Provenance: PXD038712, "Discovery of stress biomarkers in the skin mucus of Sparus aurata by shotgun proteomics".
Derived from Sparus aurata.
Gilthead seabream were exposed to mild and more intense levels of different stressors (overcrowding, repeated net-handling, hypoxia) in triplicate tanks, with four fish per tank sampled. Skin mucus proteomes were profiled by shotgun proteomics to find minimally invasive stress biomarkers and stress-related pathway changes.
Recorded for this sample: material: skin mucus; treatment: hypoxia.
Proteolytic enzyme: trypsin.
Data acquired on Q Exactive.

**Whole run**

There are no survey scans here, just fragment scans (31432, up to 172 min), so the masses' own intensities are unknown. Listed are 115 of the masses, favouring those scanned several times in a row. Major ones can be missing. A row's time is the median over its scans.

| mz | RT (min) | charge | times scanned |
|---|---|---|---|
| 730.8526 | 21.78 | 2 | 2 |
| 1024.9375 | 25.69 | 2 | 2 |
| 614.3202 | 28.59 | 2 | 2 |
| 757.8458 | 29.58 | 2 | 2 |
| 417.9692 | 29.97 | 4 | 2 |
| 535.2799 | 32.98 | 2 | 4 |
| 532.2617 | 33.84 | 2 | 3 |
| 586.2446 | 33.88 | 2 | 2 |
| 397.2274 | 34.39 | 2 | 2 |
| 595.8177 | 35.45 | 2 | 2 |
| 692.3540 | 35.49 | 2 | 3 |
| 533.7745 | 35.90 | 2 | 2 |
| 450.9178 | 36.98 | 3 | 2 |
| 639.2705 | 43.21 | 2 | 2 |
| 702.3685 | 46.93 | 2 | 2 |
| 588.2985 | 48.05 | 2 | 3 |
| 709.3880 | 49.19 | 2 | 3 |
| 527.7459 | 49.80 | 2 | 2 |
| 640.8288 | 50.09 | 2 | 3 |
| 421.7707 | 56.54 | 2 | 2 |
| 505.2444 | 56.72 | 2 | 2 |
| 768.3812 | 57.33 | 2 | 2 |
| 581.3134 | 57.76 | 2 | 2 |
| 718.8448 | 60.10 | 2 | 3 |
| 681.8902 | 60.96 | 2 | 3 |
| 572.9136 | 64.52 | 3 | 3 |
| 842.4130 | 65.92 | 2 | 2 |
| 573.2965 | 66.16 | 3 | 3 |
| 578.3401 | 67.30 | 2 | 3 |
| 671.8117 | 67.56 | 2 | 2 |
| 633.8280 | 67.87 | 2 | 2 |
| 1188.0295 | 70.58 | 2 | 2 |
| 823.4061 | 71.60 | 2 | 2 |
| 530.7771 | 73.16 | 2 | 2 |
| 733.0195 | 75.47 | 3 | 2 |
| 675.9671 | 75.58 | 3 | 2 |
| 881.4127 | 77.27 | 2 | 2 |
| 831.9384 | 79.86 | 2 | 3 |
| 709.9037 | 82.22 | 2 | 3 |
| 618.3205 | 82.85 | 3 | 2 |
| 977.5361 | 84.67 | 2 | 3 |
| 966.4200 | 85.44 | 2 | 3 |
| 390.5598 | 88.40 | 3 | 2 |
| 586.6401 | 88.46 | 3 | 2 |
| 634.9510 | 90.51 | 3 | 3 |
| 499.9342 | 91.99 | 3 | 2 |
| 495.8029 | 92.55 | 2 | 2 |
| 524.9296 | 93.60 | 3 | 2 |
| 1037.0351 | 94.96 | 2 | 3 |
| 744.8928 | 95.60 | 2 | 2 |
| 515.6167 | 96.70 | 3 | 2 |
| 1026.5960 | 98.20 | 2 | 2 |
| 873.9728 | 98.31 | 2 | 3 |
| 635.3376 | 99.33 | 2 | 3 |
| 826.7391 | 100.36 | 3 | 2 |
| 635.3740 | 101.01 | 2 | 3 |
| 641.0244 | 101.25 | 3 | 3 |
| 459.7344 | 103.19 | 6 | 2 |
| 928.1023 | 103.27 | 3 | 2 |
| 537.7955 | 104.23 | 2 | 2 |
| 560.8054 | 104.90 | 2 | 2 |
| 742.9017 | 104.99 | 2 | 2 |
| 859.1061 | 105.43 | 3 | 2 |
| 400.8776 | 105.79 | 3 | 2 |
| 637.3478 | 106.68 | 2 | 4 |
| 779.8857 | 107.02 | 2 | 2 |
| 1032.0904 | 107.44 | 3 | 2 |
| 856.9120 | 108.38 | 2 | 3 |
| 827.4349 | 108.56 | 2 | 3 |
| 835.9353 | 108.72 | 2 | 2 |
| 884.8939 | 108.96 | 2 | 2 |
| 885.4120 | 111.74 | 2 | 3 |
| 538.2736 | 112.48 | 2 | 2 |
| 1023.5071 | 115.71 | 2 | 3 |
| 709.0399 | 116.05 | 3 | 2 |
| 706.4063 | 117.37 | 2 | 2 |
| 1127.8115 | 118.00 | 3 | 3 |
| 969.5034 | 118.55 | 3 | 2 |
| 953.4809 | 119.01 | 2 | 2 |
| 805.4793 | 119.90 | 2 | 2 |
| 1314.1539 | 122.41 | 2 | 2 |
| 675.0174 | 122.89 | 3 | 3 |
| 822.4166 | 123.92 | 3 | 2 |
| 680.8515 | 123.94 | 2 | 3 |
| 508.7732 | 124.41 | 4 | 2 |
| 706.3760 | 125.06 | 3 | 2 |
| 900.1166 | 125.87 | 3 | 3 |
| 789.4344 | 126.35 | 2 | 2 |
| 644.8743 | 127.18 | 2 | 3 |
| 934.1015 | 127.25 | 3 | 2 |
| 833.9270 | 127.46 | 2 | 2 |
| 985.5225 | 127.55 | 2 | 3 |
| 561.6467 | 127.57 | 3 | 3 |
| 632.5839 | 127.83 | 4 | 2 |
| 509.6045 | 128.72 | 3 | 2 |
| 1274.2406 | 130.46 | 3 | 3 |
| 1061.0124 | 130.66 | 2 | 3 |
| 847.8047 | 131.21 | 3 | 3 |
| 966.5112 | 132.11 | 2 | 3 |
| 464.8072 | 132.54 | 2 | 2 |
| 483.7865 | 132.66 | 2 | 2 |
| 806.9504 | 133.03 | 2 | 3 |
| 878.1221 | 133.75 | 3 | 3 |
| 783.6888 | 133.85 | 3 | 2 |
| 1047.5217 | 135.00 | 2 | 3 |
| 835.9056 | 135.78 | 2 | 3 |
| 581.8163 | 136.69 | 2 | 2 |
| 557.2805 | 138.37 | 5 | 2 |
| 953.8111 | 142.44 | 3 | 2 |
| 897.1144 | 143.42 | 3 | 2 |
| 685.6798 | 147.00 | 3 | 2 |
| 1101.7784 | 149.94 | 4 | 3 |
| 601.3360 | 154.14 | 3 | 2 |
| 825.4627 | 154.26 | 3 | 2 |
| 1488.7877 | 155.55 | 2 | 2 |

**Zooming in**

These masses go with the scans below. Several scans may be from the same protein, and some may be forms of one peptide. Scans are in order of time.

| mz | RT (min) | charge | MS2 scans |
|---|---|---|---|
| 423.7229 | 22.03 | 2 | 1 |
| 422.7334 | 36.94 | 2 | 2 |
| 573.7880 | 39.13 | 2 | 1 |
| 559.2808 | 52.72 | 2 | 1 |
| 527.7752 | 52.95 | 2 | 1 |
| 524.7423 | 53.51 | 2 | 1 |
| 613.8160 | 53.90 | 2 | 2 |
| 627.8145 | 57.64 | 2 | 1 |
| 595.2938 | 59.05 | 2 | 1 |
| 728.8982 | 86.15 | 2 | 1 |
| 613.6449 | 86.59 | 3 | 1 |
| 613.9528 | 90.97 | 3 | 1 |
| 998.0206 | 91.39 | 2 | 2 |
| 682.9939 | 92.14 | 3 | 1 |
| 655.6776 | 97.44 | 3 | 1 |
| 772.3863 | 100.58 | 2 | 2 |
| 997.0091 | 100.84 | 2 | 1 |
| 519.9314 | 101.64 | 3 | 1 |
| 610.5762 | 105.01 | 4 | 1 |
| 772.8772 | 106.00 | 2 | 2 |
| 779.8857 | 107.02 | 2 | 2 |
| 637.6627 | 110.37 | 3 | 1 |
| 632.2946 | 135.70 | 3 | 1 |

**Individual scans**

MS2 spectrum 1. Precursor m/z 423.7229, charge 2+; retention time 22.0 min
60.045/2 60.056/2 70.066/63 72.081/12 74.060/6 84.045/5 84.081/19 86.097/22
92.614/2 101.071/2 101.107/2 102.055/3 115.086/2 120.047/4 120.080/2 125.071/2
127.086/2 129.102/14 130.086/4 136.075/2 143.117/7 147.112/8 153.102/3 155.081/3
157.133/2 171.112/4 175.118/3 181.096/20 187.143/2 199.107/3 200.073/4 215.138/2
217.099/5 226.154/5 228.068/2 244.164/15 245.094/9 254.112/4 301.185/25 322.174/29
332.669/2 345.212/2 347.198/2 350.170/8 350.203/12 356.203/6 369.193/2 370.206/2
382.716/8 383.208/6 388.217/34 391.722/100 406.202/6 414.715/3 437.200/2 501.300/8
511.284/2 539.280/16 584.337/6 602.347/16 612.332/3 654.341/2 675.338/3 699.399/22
Candidate: M[Oxidation]PTISGPK [high]
Ions assigned:
147.112: y1
244.164: y2
301.185: y3
388.217: y4
501.300: y5
602.347: y6
699.399: y7
350.203: y7²⁺
245.094: b2
129.102: y1-H2O
130.086: y1-NH3
226.154: y2-H2O
370.206: y4-H2O
584.337: y6-H2O
181.096: b2-CH4SO
539.280: b6-CH4SO
120.047: a1
217.099: a2
391.722: parent-CH4SO²⁺
414.715: parent-H2O²⁺
127.086: GP-CO internal
155.081: GP internal
171.112: PT-CO internal
187.143: TI-CO internal
199.107: PT internal
215.138: TI internal
60.045: Imm-S
70.066: Imm-P
74.060: Imm-T
84.081: Imm-K-NH3
86.097: Imm-L/I
101.107: Imm-K

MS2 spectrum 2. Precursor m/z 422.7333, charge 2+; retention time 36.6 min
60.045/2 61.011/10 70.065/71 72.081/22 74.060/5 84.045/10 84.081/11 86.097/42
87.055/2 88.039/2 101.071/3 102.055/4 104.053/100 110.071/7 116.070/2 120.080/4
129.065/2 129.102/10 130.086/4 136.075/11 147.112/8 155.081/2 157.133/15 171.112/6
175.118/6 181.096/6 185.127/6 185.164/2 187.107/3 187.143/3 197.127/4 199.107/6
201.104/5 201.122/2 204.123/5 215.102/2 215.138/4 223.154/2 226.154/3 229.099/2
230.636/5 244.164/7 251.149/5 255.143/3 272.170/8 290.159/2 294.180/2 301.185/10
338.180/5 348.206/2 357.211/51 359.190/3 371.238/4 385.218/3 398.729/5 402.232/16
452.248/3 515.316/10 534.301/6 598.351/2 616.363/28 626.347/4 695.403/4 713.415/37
Candidate: MPTITGPK [high]
Ions assigned:
147.112: y1
244.164: y2
301.185: y3
402.232: y4
515.316: y5
616.363: y6
713.415: y7
357.211: y7²⁺
229.099: b2
129.102: y1-H2O
130.086: y1-NH3
226.154: y2-H2O
598.351: y6-H2O
695.403: y7-H2O
348.206: y7-H2O²⁺
201.104: a2
155.081: GP internal
171.112: PT-CO internal
181.096: PT-H2O internal
187.143: TI-CO internal
197.127: TI-H2O internal
199.107: PT internal
215.138: TI internal
70.065: Imm-P
74.060: Imm-T
84.081: Imm-K-NH3
86.097: Imm-L/I
104.053: Imm-M

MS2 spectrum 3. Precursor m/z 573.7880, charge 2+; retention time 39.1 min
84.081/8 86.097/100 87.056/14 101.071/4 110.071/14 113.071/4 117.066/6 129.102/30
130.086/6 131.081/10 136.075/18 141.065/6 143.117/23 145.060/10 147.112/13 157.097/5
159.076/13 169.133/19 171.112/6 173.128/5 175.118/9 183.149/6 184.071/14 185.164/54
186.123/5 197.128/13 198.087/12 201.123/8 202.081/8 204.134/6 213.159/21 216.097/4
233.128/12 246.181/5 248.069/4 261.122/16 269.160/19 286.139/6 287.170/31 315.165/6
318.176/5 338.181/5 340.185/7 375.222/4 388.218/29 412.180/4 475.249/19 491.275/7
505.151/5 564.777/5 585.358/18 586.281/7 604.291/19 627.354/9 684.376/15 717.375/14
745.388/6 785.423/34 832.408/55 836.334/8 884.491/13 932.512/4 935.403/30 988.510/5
Candidate: GSGIDIESPSGK [high]
Ions assigned:
147.112: y1
204.134: y2
388.218: y4
475.249: y5
604.291: y6
717.375: y7
832.408: y8
145.060: b2
202.081: b3
315.165: b4
129.102: y1-H2O
130.086: y1-NH3
186.123: y2-H2O
586.281: y6-H2O
184.071: b3-H2O
412.180: b5-H2O
117.066: a2
287.170: a4
564.777: parent-H2O²⁺
286.139: GID internal
84.081: Imm-K-NH3
86.097: Imm-L/I
Probable co-eluting peptide: YPVTGPANAVR, charge 2, m/z 572.81; its peaks: y1 175.118, b2 261.122, y6 627.354, y7 684.376, y8 785.423, y9 884.491

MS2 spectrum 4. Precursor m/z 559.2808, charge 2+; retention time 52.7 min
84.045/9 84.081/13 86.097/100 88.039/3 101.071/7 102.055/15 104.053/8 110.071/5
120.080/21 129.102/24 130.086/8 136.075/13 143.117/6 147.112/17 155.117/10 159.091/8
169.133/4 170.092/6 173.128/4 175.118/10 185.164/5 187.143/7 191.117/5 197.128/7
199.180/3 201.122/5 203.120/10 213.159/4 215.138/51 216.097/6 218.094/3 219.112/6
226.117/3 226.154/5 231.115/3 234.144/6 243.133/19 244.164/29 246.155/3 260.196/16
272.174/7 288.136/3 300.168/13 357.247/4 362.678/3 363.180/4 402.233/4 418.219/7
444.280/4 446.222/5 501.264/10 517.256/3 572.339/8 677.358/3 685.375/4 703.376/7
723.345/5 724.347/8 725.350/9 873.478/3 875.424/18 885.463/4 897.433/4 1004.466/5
Candidate: LEGDMGASLPK [high]
Ions assigned:
147.112: y1
244.164: y2
357.247: y3
444.280: y4
572.339: y6
703.376: y7
875.424: y9
1004.466: y10
243.133: b2
129.102: y1-H2O
130.086: y1-NH3
226.154: y2-H2O
215.138: a2
173.128: SL-CO internal
201.122: SL internal
216.097: GAS internal
84.045: Imm-E-H2O
84.081: Imm-K-NH3
86.097: Imm-L/I
88.039: Imm-D
102.055: Imm-E
104.053: Imm-M

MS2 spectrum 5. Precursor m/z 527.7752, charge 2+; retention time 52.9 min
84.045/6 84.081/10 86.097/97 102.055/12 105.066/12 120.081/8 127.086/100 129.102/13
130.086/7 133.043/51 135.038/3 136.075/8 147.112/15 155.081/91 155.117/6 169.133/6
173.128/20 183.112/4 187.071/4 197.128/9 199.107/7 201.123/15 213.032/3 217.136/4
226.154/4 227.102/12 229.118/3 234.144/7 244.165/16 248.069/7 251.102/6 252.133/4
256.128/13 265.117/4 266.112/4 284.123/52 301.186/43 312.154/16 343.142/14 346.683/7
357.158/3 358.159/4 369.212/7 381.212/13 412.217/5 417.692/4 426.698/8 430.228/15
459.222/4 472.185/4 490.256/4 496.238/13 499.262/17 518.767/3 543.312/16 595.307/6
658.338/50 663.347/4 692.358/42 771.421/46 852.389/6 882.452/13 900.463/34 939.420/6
Candidate: GPEIDIEGPK [high]
Ions assigned:
147.112: y1
244.165: y2
301.186: y3
430.228: y4
543.312: y5
658.338: y6
771.421: y7
900.463: y8
499.262: y9²⁺
155.081: b2
284.123: b3
129.102: y1-H2O
130.086: y1-NH3
226.154: y2-H2O
412.217: y4-H2O
882.452: y8-H2O
490.256: y9-H2O²⁺
266.112: b3-H2O
127.086: a2
256.128: a3
518.767: parent-H2O²⁺
187.071: EG internal
199.107: PE-CO internal
227.102: PE internal
229.118: ID internal
358.159: EID internal
84.045: Imm-E-H2O
84.081: Imm-K-NH3
86.097: Imm-L/I
102.055: Imm-E
Probable co-eluting peptide: LSC[Carbamidomethyl]PVDFSK, charge 2, m/z 526.76; its peaks: b2 201.123, y2 234.144, y3 381.212, y4 496.238, y5 595.307, y6 692.358, y7 852.389, y8 939.420

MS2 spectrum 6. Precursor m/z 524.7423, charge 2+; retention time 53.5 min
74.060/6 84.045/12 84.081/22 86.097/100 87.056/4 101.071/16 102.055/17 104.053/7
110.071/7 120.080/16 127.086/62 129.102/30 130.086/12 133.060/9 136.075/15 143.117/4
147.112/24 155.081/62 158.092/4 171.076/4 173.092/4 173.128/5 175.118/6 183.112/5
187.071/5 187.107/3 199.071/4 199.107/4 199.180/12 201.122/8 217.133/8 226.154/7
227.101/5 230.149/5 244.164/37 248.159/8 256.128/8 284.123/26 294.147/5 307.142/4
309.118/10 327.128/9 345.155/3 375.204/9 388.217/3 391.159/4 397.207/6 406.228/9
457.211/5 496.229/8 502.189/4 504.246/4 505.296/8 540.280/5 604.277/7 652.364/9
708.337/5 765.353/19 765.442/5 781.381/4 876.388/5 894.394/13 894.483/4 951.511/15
Candidate: GPEGGFEMPK [high]
Ions assigned:
147.112: y1
244.164: y2
375.204: y3
504.246: y4
708.337: y6
765.353: y7
894.394: y8
496.229: y9²⁺
155.081: b2
284.123: b3
129.102: y1-H2O
130.086: y1-NH3
226.154: y2-H2O
876.388: y8-H2O
127.086: a2
256.128: a3
187.071: EG internal
199.107: PE-CO internal
227.101: PE internal
391.159: EGGF internal
84.045: Imm-E-H2O
84.081: Imm-K-NH3
102.055: Imm-E
104.053: Imm-M
120.080: Imm-F

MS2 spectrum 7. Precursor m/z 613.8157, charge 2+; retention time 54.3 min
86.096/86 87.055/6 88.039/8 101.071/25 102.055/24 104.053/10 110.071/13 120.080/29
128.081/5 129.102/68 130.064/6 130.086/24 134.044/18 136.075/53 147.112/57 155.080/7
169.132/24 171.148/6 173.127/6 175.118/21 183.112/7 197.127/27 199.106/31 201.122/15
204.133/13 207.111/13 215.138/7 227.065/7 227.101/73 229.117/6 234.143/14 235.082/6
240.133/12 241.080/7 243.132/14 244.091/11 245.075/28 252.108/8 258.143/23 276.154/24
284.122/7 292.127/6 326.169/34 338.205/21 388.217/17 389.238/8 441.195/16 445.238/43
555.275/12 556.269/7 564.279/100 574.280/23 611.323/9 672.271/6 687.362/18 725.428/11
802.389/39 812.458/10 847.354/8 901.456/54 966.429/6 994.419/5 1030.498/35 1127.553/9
Candidate: VPEVDIEGPSGK [high]
Ions assigned:
147.112: y1
204.133: y2
388.217: y4
445.238: y5
574.280: y6
687.362: y7
802.389: y8
901.456: y9
1030.498: y10
1127.553: y11
564.279: y11²⁺
197.127: b2
326.169: b3
129.102: y1-H2O
130.086: y1-NH3
556.269: y6-H2O
555.275: y11-H2O²⁺
169.132: a2
155.080: GP internal
199.106: PE-CO internal
201.122: EV-CO internal
215.138: IE-CO internal
227.101: PE internal
229.117: EV internal
243.132: IE internal
284.122: EGP internal
441.195: PEVD internal
86.096: Imm-L/I
88.039: Imm-D
102.055: Imm-E

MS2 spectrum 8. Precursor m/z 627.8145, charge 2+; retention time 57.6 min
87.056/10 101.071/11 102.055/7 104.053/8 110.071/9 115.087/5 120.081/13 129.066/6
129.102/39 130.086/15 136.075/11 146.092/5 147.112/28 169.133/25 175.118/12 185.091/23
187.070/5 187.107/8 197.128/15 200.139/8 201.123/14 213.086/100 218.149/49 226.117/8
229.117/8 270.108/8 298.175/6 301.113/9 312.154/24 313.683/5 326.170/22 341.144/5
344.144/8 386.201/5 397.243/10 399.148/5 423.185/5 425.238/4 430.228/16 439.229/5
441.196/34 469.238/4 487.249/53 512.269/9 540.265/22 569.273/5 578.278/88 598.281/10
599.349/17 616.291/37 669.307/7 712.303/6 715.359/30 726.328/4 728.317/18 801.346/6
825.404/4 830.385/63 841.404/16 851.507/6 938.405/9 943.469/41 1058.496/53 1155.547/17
Candidate: VPDIDVEGPDAK [high]
Ions assigned:
147.112: y1
218.149: y2
430.228: y4
487.249: y5
616.291: y6
715.359: y7
830.385: y8
943.469: y9
1058.496: y10
1155.547: y11
578.278: y11²⁺
197.128: b2
312.154: b3
425.238: b4
540.265: b5
825.404: b8
129.102: y1-H2O
130.086: y1-NH3
200.139: y2-H2O
201.123: y2-NH3
469.238: y5-H2O
598.281: y6-H2O
569.273: y11-H2O²⁺
169.133: a2
397.243: a4
512.269: a5
185.091: PD-CO internal
187.070: EG internal
213.086: PD internal
229.117: DI internal
270.108: GPD internal
326.170: PDI internal
341.144: GPDA internal
344.144: DID internal
399.148: EGPD internal
441.196: PDID internal
669.307: PDIDVE internal
102.055: Imm-E

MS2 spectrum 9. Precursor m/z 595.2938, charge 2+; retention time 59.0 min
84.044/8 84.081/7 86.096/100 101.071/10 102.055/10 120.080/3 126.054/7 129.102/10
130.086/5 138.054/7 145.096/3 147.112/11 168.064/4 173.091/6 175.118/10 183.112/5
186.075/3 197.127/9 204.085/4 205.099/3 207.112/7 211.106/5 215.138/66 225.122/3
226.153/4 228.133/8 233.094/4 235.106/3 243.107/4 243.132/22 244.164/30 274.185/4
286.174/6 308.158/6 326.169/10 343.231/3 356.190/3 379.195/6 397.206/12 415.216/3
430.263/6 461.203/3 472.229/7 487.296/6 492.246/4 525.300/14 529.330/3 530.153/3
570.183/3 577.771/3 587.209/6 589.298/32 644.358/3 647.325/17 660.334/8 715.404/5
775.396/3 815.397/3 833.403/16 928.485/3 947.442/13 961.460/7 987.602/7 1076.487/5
Candidate: LEGDMDVSVPK [high]
Ions assigned:
147.112: y1
244.164: y2
343.231: y3
430.263: y4
529.330: y5
644.358: y6
775.396: y7
947.442: y9
1076.487: y10
243.132: b2
129.102: y1-H2O
130.086: y1-NH3
226.153: y2-H2O
379.195: y7-H2O²⁺
225.122: b2-H2O
215.138: a2
197.127: VP internal
286.174: VSV internal
84.044: Imm-E-H2O
84.081: Imm-K-NH3
86.096: Imm-L/I
102.055: Imm-E
Probable co-eluting peptide: EITALAPPTM[Oxidation]K, charge 2, m/z 594.32; its peaks: b4 415.216, y4 492.246, y5 589.298, y6 660.334

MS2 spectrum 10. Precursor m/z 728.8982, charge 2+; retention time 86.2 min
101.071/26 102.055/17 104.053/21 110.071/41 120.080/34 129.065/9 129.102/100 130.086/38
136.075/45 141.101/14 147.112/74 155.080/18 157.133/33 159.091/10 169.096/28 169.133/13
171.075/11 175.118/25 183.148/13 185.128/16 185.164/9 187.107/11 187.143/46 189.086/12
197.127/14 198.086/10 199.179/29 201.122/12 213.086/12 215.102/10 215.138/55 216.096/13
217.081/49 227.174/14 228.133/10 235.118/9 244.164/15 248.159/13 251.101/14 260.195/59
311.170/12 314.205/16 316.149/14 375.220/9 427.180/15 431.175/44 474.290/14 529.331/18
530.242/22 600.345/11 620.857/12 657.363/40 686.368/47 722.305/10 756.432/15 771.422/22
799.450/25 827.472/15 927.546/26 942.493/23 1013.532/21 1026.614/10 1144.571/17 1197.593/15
Candidate: TDVDVKLPDVDIK [high]
Ions assigned:
147.112: y1
260.195: y2
375.220: y3
474.290: y4
686.368: y6
799.450: y7
927.546: y8
1026.614: y9
620.857: y11²⁺
217.081: b2
316.149: b3
431.175: b4
530.242: b5
771.422: b7
1197.593: b11
129.102: y1-H2O
130.086: y1-NH3
189.086: a2
427.180: PDVD internal

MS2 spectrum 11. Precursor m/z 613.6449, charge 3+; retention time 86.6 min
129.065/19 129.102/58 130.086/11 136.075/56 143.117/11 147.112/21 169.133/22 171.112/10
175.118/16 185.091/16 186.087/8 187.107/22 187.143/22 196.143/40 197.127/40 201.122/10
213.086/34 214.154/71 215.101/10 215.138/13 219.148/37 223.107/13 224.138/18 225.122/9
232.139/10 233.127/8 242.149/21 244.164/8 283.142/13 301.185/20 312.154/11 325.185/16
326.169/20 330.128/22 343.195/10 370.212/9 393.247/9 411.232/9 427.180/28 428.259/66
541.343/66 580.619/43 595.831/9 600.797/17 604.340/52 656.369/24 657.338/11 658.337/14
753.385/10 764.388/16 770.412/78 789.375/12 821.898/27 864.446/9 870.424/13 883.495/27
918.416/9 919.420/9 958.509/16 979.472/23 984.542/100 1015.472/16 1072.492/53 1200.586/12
Candidate: VPDVDIKGPEMDIEGPK [high]
Ions assigned:
147.112: y1
244.164: y2
301.185: y3
658.337: y6
789.375: y7
918.416: y8
1015.472: y9
1072.492: y10
1200.586: y11
600.797: y11²⁺
657.338: y12²⁺
764.388: y14²⁺
821.898: y15²⁺
870.424: y16²⁺
580.619: y16³⁺
197.127: b2
312.154: b3
129.102: y1-H2O
130.086: y1-NH3
169.133: a2
330.128: DVD internal
427.180: PDVD internal
919.420: y8 M+1

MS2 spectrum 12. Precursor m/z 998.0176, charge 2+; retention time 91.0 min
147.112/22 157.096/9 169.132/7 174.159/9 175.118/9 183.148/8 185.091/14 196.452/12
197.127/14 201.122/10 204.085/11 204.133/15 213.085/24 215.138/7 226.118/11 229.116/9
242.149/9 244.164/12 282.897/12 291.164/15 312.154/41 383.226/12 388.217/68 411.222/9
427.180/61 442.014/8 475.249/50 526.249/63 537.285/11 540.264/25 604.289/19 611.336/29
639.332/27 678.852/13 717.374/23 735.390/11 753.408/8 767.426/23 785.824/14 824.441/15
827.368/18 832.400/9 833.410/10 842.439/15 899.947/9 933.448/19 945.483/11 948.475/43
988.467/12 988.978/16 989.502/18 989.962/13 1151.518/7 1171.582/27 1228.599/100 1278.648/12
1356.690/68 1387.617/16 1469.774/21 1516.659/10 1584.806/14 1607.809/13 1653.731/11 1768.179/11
Candidate: VPDVDIKGPEIDIESPSGK [high]
Ions assigned:
147.112: y1
204.133: y2
291.164: y3
388.217: y4
475.249: y5
604.289: y6
717.374: y7
832.400: y8
945.483: y9
1171.582: y11
1228.599: y12
1356.690: y13
678.852: y13²⁺
1469.774: y14
735.390: y14²⁺
1584.806: y15
842.439: y16²⁺
899.947: y17²⁺
948.475: y18²⁺
197.127: b2
312.154: b3
411.222: b4
526.249: b5
639.332: b6
767.426: b7
824.441: b8
1278.648: b12
1607.809: b15
169.132: a2
383.226: a4
611.336: a6
989.502: parent-NH3²⁺
157.096: SP-CO internal
185.091: SP internal
201.122: DI-CO internal
213.085: PD internal
229.116: DI internal
427.180: PDVD internal
540.264: PDVDI internal
833.410: y8 M+1

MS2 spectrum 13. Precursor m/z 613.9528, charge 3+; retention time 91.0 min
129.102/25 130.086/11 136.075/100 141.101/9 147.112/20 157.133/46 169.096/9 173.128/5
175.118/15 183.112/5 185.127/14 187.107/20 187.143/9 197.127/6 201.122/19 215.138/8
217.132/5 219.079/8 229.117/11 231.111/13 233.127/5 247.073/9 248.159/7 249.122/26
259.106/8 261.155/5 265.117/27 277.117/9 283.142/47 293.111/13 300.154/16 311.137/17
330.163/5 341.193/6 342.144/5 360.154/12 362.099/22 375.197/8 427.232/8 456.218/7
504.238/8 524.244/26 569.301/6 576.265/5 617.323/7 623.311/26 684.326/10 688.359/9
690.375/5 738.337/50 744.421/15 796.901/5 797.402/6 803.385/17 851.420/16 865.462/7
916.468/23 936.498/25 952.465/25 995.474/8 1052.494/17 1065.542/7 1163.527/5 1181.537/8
Candidate: AIDMDIEGPDVDIDGHK [high]
Ions assigned:
147.112: y1
341.193: y3
456.218: y4
569.301: y5
684.326: y6
995.474: y9
1052.494: y10
1181.537: y11
185.127: b2
300.154: b3
129.102: y1-H2O
130.086: y1-NH3
1163.527: y11-H2O
157.133: a2

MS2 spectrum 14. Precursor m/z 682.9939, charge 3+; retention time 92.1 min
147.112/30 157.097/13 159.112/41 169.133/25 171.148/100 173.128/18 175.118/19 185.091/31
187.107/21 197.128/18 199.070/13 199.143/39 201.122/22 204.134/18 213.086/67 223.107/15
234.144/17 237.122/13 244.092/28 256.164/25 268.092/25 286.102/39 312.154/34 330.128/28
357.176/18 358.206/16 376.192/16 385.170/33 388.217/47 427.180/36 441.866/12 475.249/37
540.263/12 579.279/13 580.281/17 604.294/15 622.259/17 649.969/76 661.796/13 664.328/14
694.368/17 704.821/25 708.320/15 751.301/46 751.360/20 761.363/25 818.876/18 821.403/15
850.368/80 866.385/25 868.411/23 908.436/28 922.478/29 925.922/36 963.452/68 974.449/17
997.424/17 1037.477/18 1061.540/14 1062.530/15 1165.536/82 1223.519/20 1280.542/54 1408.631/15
Candidate: VPDVDIKGPEMDFESPSGK [high]
Ions assigned:
147.112: y1
204.134: y2
388.217: y4
475.249: y5
604.294: y6
751.360: y7
866.385: y8
997.424: y9
1223.519: y11
1280.542: y12
1408.631: y13
704.821: y13²⁺
761.363: y14²⁺
818.876: y15²⁺
868.411: y16²⁺
579.279: y16³⁺
925.922: y17²⁺
974.449: y18²⁺
649.969: y18³⁺
197.128: b2
312.154: b3
187.107: y2-NH3
169.133: a2
330.128: DVD internal
427.180: PDVD internal
540.263: PDVDI internal

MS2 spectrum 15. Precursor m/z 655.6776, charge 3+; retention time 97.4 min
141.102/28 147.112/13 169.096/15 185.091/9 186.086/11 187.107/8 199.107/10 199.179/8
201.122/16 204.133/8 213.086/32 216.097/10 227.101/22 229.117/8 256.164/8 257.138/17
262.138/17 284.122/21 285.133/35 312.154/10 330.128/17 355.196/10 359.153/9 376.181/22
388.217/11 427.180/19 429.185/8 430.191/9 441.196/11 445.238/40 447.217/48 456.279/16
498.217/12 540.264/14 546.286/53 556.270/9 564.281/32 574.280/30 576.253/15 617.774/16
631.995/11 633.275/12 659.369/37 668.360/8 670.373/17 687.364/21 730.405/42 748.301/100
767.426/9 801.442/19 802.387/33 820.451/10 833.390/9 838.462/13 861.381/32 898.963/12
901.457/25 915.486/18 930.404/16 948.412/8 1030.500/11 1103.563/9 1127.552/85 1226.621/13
Relative to scan 7, this peptide measures about 738.39 Da heavier. Shared peaks include that scan's y5, y6, y7, y8, y9, y10, y11 and y11²⁺.
Candidate: APDVDIKVPEVDIEGPSGK [high]
Ions assigned:
147.112: y1
204.133: y2
388.217: y4
445.238: y5
574.280: y6
687.364: y7
802.387: y8
901.457: y9
1030.500: y10
1127.552: y11
564.281: y11²⁺
1226.621: y12
898.963: y17²⁺
631.995: y18³⁺
169.096: b2
284.122: b3
498.217: b5
838.462: b8
187.107: y2-NH3
556.270: y6-H2O
820.451: b8-H2O
141.102: a2
312.154: PDV internal
330.128: DVD internal
427.180: PDVD internal
441.196: PEVD internal
456.279: VDIK internal
540.264: PDVDI internal
668.360: PDVDIK internal

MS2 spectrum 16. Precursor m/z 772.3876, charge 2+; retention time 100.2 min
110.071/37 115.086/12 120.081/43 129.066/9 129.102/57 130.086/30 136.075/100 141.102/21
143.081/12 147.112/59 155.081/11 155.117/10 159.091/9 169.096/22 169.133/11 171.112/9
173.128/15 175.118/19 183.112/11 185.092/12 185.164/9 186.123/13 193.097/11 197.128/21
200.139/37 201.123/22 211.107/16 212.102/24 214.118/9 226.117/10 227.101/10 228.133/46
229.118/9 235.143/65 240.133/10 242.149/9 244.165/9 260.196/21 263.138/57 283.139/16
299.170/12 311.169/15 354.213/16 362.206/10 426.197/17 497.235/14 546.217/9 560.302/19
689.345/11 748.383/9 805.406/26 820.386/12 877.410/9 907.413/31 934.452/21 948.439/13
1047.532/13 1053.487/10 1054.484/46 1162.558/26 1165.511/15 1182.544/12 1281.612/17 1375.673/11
Candidate: APNVDIEGPEFDIK [high]
Ions assigned:
147.112: y1
260.196: y2
748.383: y6
805.406: y7
934.452: y8
1047.532: y9
1162.558: y10
1375.673: y12
169.096: b2
283.139: b3
497.235: b5
129.102: y1-H2O
130.086: y1-NH3
141.102: a2
311.169: PNV internal
426.197: PNVD internal
120.081: Imm-F

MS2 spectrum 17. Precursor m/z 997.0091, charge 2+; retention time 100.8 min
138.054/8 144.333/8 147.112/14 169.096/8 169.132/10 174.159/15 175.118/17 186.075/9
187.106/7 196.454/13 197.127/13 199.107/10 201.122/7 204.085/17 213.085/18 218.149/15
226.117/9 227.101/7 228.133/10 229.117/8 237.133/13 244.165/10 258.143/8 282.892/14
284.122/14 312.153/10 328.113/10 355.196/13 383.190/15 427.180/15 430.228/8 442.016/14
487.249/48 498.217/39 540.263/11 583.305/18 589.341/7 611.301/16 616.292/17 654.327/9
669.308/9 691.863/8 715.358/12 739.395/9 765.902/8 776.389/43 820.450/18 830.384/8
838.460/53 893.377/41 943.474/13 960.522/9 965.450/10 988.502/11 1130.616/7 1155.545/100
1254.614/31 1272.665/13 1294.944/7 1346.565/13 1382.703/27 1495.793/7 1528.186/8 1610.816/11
Against scan 8, this peptide measures about 738.39 Da heavier. Recurring here: that scan's y2, y4, y5, y6, y7, y8, y9 and y11.
Candidate: APDVDIKVPDIDVEGPDAK [high]
Ions assigned:
147.112: y1
218.149: y2
430.228: y4
487.249: y5
616.292: y6
715.358: y7
830.384: y8
943.474: y9
1155.545: y11
1254.614: y12
1382.703: y13
691.863: y13²⁺
1495.793: y14
1610.816: y15
169.096: b2
284.122: b3
383.190: b4
498.217: b5
611.301: b6
739.395: b7
838.460: b8
201.122: y2-NH3
820.450: b8-H2O
355.196: a4
583.305: a6
169.132: VP-CO internal
197.127: VP internal
213.085: PD internal
229.117: DI internal
312.153: PDV internal
427.180: PDVD internal
540.263: PDVDI internal
669.308: PDIDVE internal

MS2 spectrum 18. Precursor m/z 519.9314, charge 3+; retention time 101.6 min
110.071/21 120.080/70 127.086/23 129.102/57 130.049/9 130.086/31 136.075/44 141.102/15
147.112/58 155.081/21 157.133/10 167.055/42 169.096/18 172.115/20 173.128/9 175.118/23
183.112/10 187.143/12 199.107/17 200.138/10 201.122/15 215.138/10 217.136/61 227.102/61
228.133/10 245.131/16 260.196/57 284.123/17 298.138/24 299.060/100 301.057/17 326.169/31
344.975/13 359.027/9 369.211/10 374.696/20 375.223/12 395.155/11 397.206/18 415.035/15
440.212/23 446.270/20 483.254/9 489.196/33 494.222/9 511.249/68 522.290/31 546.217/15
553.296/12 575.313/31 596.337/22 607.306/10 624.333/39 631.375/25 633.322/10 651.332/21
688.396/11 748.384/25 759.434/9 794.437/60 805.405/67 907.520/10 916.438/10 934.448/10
Candidate: APEVNIEGPEFDIK [high]
Ions assigned:
147.112: y1
260.196: y2
375.223: y3
522.290: y4
651.332: y5
326.169: y5²⁺
748.384: y6
374.696: y6²⁺
805.405: y7
934.448: y8
169.096: b2
298.138: b3
397.206: b4
511.249: b5
624.333: b6
129.102: y1-H2O
130.086: y1-NH3
633.322: y5-H2O
916.438: y8-H2O
494.222: b5-NH3
607.306: b6-NH3
141.102: a2
369.211: a4
483.254: a5
596.337: a6
127.086: GP-CO internal
155.081: GP internal
199.107: PE-CO internal
200.138: NI-CO internal
227.102: PE internal
228.133: NI internal
284.123: EGP internal
440.212: PEVN internal
489.196: PEFD internal
553.296: PEVNI internal
120.080: Imm-F

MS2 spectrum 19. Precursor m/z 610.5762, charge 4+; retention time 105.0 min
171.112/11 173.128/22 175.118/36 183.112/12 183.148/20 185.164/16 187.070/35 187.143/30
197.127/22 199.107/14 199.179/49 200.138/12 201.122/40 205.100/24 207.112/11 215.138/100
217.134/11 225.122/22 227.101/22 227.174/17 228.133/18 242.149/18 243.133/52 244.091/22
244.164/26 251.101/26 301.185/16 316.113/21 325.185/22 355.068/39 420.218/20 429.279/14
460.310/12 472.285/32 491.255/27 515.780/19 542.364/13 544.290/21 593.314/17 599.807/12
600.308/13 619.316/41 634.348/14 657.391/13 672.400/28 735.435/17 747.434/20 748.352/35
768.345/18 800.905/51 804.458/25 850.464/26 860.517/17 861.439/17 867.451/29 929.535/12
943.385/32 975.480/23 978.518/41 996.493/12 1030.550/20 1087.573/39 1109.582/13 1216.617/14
Candidate: IEGGIKAPEVDIEGPEFDIKGPK via the M+1 peak [high]
Ions assigned:
244.164: y2
301.185: y3
429.279: y4
542.364: y5
657.391: y6
804.458: y7
1030.550: y9
515.780: y9²⁺
1087.573: y10
544.290: y10²⁺
1216.617: y11
243.133: b2
1109.582: b11
599.807: y11-H2O²⁺
225.122: b2-H2O
996.493: b19-H2O²⁺
215.138: a2
228.133: GGI internal
244.091: EGG internal
600.308: y11-H2O²⁺ M+1

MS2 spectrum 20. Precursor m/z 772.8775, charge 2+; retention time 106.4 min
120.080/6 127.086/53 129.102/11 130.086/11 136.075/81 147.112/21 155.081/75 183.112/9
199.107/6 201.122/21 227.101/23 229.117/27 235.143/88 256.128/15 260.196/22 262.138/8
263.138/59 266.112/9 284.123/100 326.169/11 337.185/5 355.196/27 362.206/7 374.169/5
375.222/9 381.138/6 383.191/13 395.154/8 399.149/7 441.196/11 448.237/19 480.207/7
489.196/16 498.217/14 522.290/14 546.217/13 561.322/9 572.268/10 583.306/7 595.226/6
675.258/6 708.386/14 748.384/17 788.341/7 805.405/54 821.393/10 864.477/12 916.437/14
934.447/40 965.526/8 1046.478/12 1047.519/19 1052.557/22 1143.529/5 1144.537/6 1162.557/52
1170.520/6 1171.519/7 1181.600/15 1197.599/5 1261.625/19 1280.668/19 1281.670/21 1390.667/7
Candidate: GPEVDIEGPEFDIK [high]
Ions assigned:
147.112: y1
260.196: y2
375.222: y3
522.290: y4
748.384: y6
805.405: y7
934.447: y8
1162.557: y10
1261.625: y11
1390.667: y12
155.081: b2
284.123: b3
383.191: b4
498.217: b5
1170.520: b11
129.102: y1-H2O
130.086: y1-NH3
916.437: y8-H2O
1144.537: y10-H2O
266.112: b3-H2O
480.207: b5-H2O
127.086: a2
256.128: a3
355.196: a4
199.107: PE-CO internal
201.122: EV-CO internal
227.101: PE internal
229.117: EV internal
326.169: PEV internal
374.169: PEF internal
441.196: PEVD internal
489.196: PEFD internal
120.080: Imm-F
1171.519: b11 M+1
Probable co-eluting peptide: YVVESTGVFLSVDK, charge 2, m/z 771.91; its peaks: y2 262.138, b2 263.138, b3 362.206, y4 448.237, y5 561.322, y6 708.386, y8 864.477, y9 965.526, y10 1052.557, y11 1181.600, y12 1280.668, b12 1281.670

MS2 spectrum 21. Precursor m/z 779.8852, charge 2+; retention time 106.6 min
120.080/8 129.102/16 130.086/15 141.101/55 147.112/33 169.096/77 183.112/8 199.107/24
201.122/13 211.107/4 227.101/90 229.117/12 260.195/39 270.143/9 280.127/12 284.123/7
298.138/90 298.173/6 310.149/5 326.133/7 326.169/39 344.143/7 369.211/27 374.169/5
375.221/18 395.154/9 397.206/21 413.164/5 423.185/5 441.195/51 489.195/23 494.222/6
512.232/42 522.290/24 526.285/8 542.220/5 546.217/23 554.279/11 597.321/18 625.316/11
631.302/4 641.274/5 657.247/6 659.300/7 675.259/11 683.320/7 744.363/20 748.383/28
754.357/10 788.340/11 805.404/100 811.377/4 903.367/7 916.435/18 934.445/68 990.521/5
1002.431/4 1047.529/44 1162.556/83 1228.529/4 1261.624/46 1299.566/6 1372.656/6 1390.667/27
Candidate: APEVDIEGPEFDIK [high]
Ions assigned:
147.112: y1
260.195: y2
375.221: y3
522.290: y4
748.383: y6
805.404: y7
934.445: y8
1047.529: y9
1162.556: y10
1261.624: y11
1390.667: y12
744.363: y13²⁺
169.096: b2
298.138: b3
397.206: b4
512.232: b5
625.316: b6
754.357: b7
811.377: b8
1299.566: b12
129.102: y1-H2O
130.086: y1-NH3
916.435: y8-H2O
1372.656: y12-H2O
280.127: b3-H2O
494.222: b5-H2O
141.101: a2
270.143: a3
369.211: a4
597.321: a6
199.107: PE-CO internal
201.122: EV-CO internal
211.107: EV-H2O internal
227.101: PE internal
229.117: EV internal
284.123: EGP internal
326.133: EVD-H2O internal
326.169: PEV internal
344.143: EVD internal
374.169: PEF internal
413.164: EGPE internal
441.195: PEVD internal
489.195: PEFD internal
554.279: PEVDI internal
683.320: PEVDIE internal
120.080: Imm-F

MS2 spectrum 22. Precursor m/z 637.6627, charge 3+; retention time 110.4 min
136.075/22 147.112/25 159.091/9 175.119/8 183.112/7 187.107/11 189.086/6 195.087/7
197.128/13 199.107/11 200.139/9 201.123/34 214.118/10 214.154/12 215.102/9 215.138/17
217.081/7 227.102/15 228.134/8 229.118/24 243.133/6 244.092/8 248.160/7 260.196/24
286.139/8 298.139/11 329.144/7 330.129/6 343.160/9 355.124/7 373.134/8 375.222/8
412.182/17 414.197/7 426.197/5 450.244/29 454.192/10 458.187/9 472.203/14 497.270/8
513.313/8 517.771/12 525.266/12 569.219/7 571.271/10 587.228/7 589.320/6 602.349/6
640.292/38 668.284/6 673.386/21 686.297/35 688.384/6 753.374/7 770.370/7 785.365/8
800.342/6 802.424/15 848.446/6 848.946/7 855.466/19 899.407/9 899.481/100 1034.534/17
Candidate: VEGADVDVNLPEANIDIK [high]
Ions assigned:
147.112: y1
260.196: y2
375.222: y3
602.349: y5
673.386: y6
802.424: y7
899.481: y8
450.244: y8²⁺
229.118: b2
286.139: b3
472.203: b5
571.271: b6
686.297: b7
785.365: b8
899.407: b9
454.192: b5-H2O
668.284: b7-H2O
201.123: a2
187.107: DV-CO internal
199.107: PE-CO internal
200.139: NL-CO internal
214.118: VN internal
215.102: DV internal
227.102: PE internal
228.134: NL internal
244.092: GAD internal
298.139: PEA internal
329.144: DVN internal
330.129: DVD internal
343.160: NID internal
373.134: EGAD internal
412.182: PEAN internal
414.197: ANID internal
525.266: PEANI internal
640.292: PEANID internal

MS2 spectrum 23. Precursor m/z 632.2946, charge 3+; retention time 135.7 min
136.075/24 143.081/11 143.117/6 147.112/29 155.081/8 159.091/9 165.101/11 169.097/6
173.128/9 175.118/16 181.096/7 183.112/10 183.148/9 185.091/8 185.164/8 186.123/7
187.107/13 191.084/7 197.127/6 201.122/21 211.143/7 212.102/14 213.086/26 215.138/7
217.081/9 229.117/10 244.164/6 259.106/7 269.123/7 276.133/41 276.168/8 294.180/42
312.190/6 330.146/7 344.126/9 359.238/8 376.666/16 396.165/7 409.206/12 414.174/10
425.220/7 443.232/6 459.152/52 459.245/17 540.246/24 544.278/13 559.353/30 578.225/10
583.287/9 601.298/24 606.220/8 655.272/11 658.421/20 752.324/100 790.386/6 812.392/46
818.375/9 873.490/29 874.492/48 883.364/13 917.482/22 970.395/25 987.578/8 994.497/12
Candidate: MPTITGPNISMPDMDFK [high]
Ions assigned:
147.112: y1
294.180: y2
409.206: y3
540.246: y4
655.272: y5
752.324: y6
376.666: y6²⁺
883.364: y7
970.395: y8
330.146: b3
443.232: b4
544.278: b5
601.298: b6
812.392: b8
276.168: y2-H2O
425.220: b4-H2O
583.287: b6-H2O
994.497: b10-H2O
269.123: GPN internal
312.190: PTI internal
344.126: MPD internal
459.152: PDMD internal
606.220: PDMDF internal

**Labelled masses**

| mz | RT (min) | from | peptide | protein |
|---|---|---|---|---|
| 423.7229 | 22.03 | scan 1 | M[Oxidation]PTISGPK | AHNAK |
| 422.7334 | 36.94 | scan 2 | MPTITGPK | AHNAK |
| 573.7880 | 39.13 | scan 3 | GSGIDIESPSGK | AHNAK |
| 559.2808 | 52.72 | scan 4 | LEGDMGASLPK | AHNAK |
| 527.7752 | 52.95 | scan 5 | GPEIDIEGPK | AHNAK |
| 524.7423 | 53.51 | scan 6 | GPEGGFEMPK | AHNAK |
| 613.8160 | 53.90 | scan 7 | VPEVDIEGPSGK | AHNAK |
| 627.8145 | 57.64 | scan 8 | VPDIDVEGPDAK | AHNAK |
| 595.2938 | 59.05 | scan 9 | LEGDMDVSVPK | AHNAK |
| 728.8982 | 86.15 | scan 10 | TDVDVKLPDVDIK | AHNAK |
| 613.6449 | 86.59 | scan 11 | VPDVDIKGPEMDIEGPK | AHNAK |
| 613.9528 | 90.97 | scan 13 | AIDMDIEGPDVDIDGHK | AHNAK |
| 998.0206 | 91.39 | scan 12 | VPDVDIKGPEIDIESPSGK | AHNAK |
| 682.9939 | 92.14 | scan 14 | VPDVDIKGPEMDFESPSGK | AHNAK |
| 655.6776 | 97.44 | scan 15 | APDVDIKVPEVDIEGPSGK | AHNAK |
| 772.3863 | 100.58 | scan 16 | APNVDIEGPEFDIK | AHNAK |
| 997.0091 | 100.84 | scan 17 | APDVDIKVPDIDVEGPDAK | AHNAK |
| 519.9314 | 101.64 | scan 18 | APEVNIEGPEFDIK | AHNAK |
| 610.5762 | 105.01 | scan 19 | IEGGIKAPEVDIEGPEFDIKGPK via the M+1 peak | AHNAK |
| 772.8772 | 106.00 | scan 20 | GPEVDIEGPEFDIK | AHNAK |
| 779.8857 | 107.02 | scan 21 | APEVDIEGPEFDIK | AHNAK |
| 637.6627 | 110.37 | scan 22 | VEGADVDVNLPEANIDIK | AHNAK |
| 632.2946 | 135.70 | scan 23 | MPTITGPNISMPDMDFK | AHNAK |

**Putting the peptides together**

- Scans 1, 2, 3, 4, 5, 6, 7, 8, 9, 10, 11, 12, 13, 14, 15, 16, 17, 18, 19, 20, 21, 22 and 23: 23 peptides of AHNAK nucleoprotein (AHNAK, A0A671VWS5). These scans cover residues 1639-1656, 1841-1857, 1895-1913, 2040-2056, 2127-2139, 2252-2270, 2278-2285, 2300-2333, 2635-2642, 2674-2687, 2793-2806, 2847-2865, 3092-3101, 3377-3386, 3645-3655, 3716-3732, 3896-3907, 3954-3967 and 4008-4026 of its 6582 residues.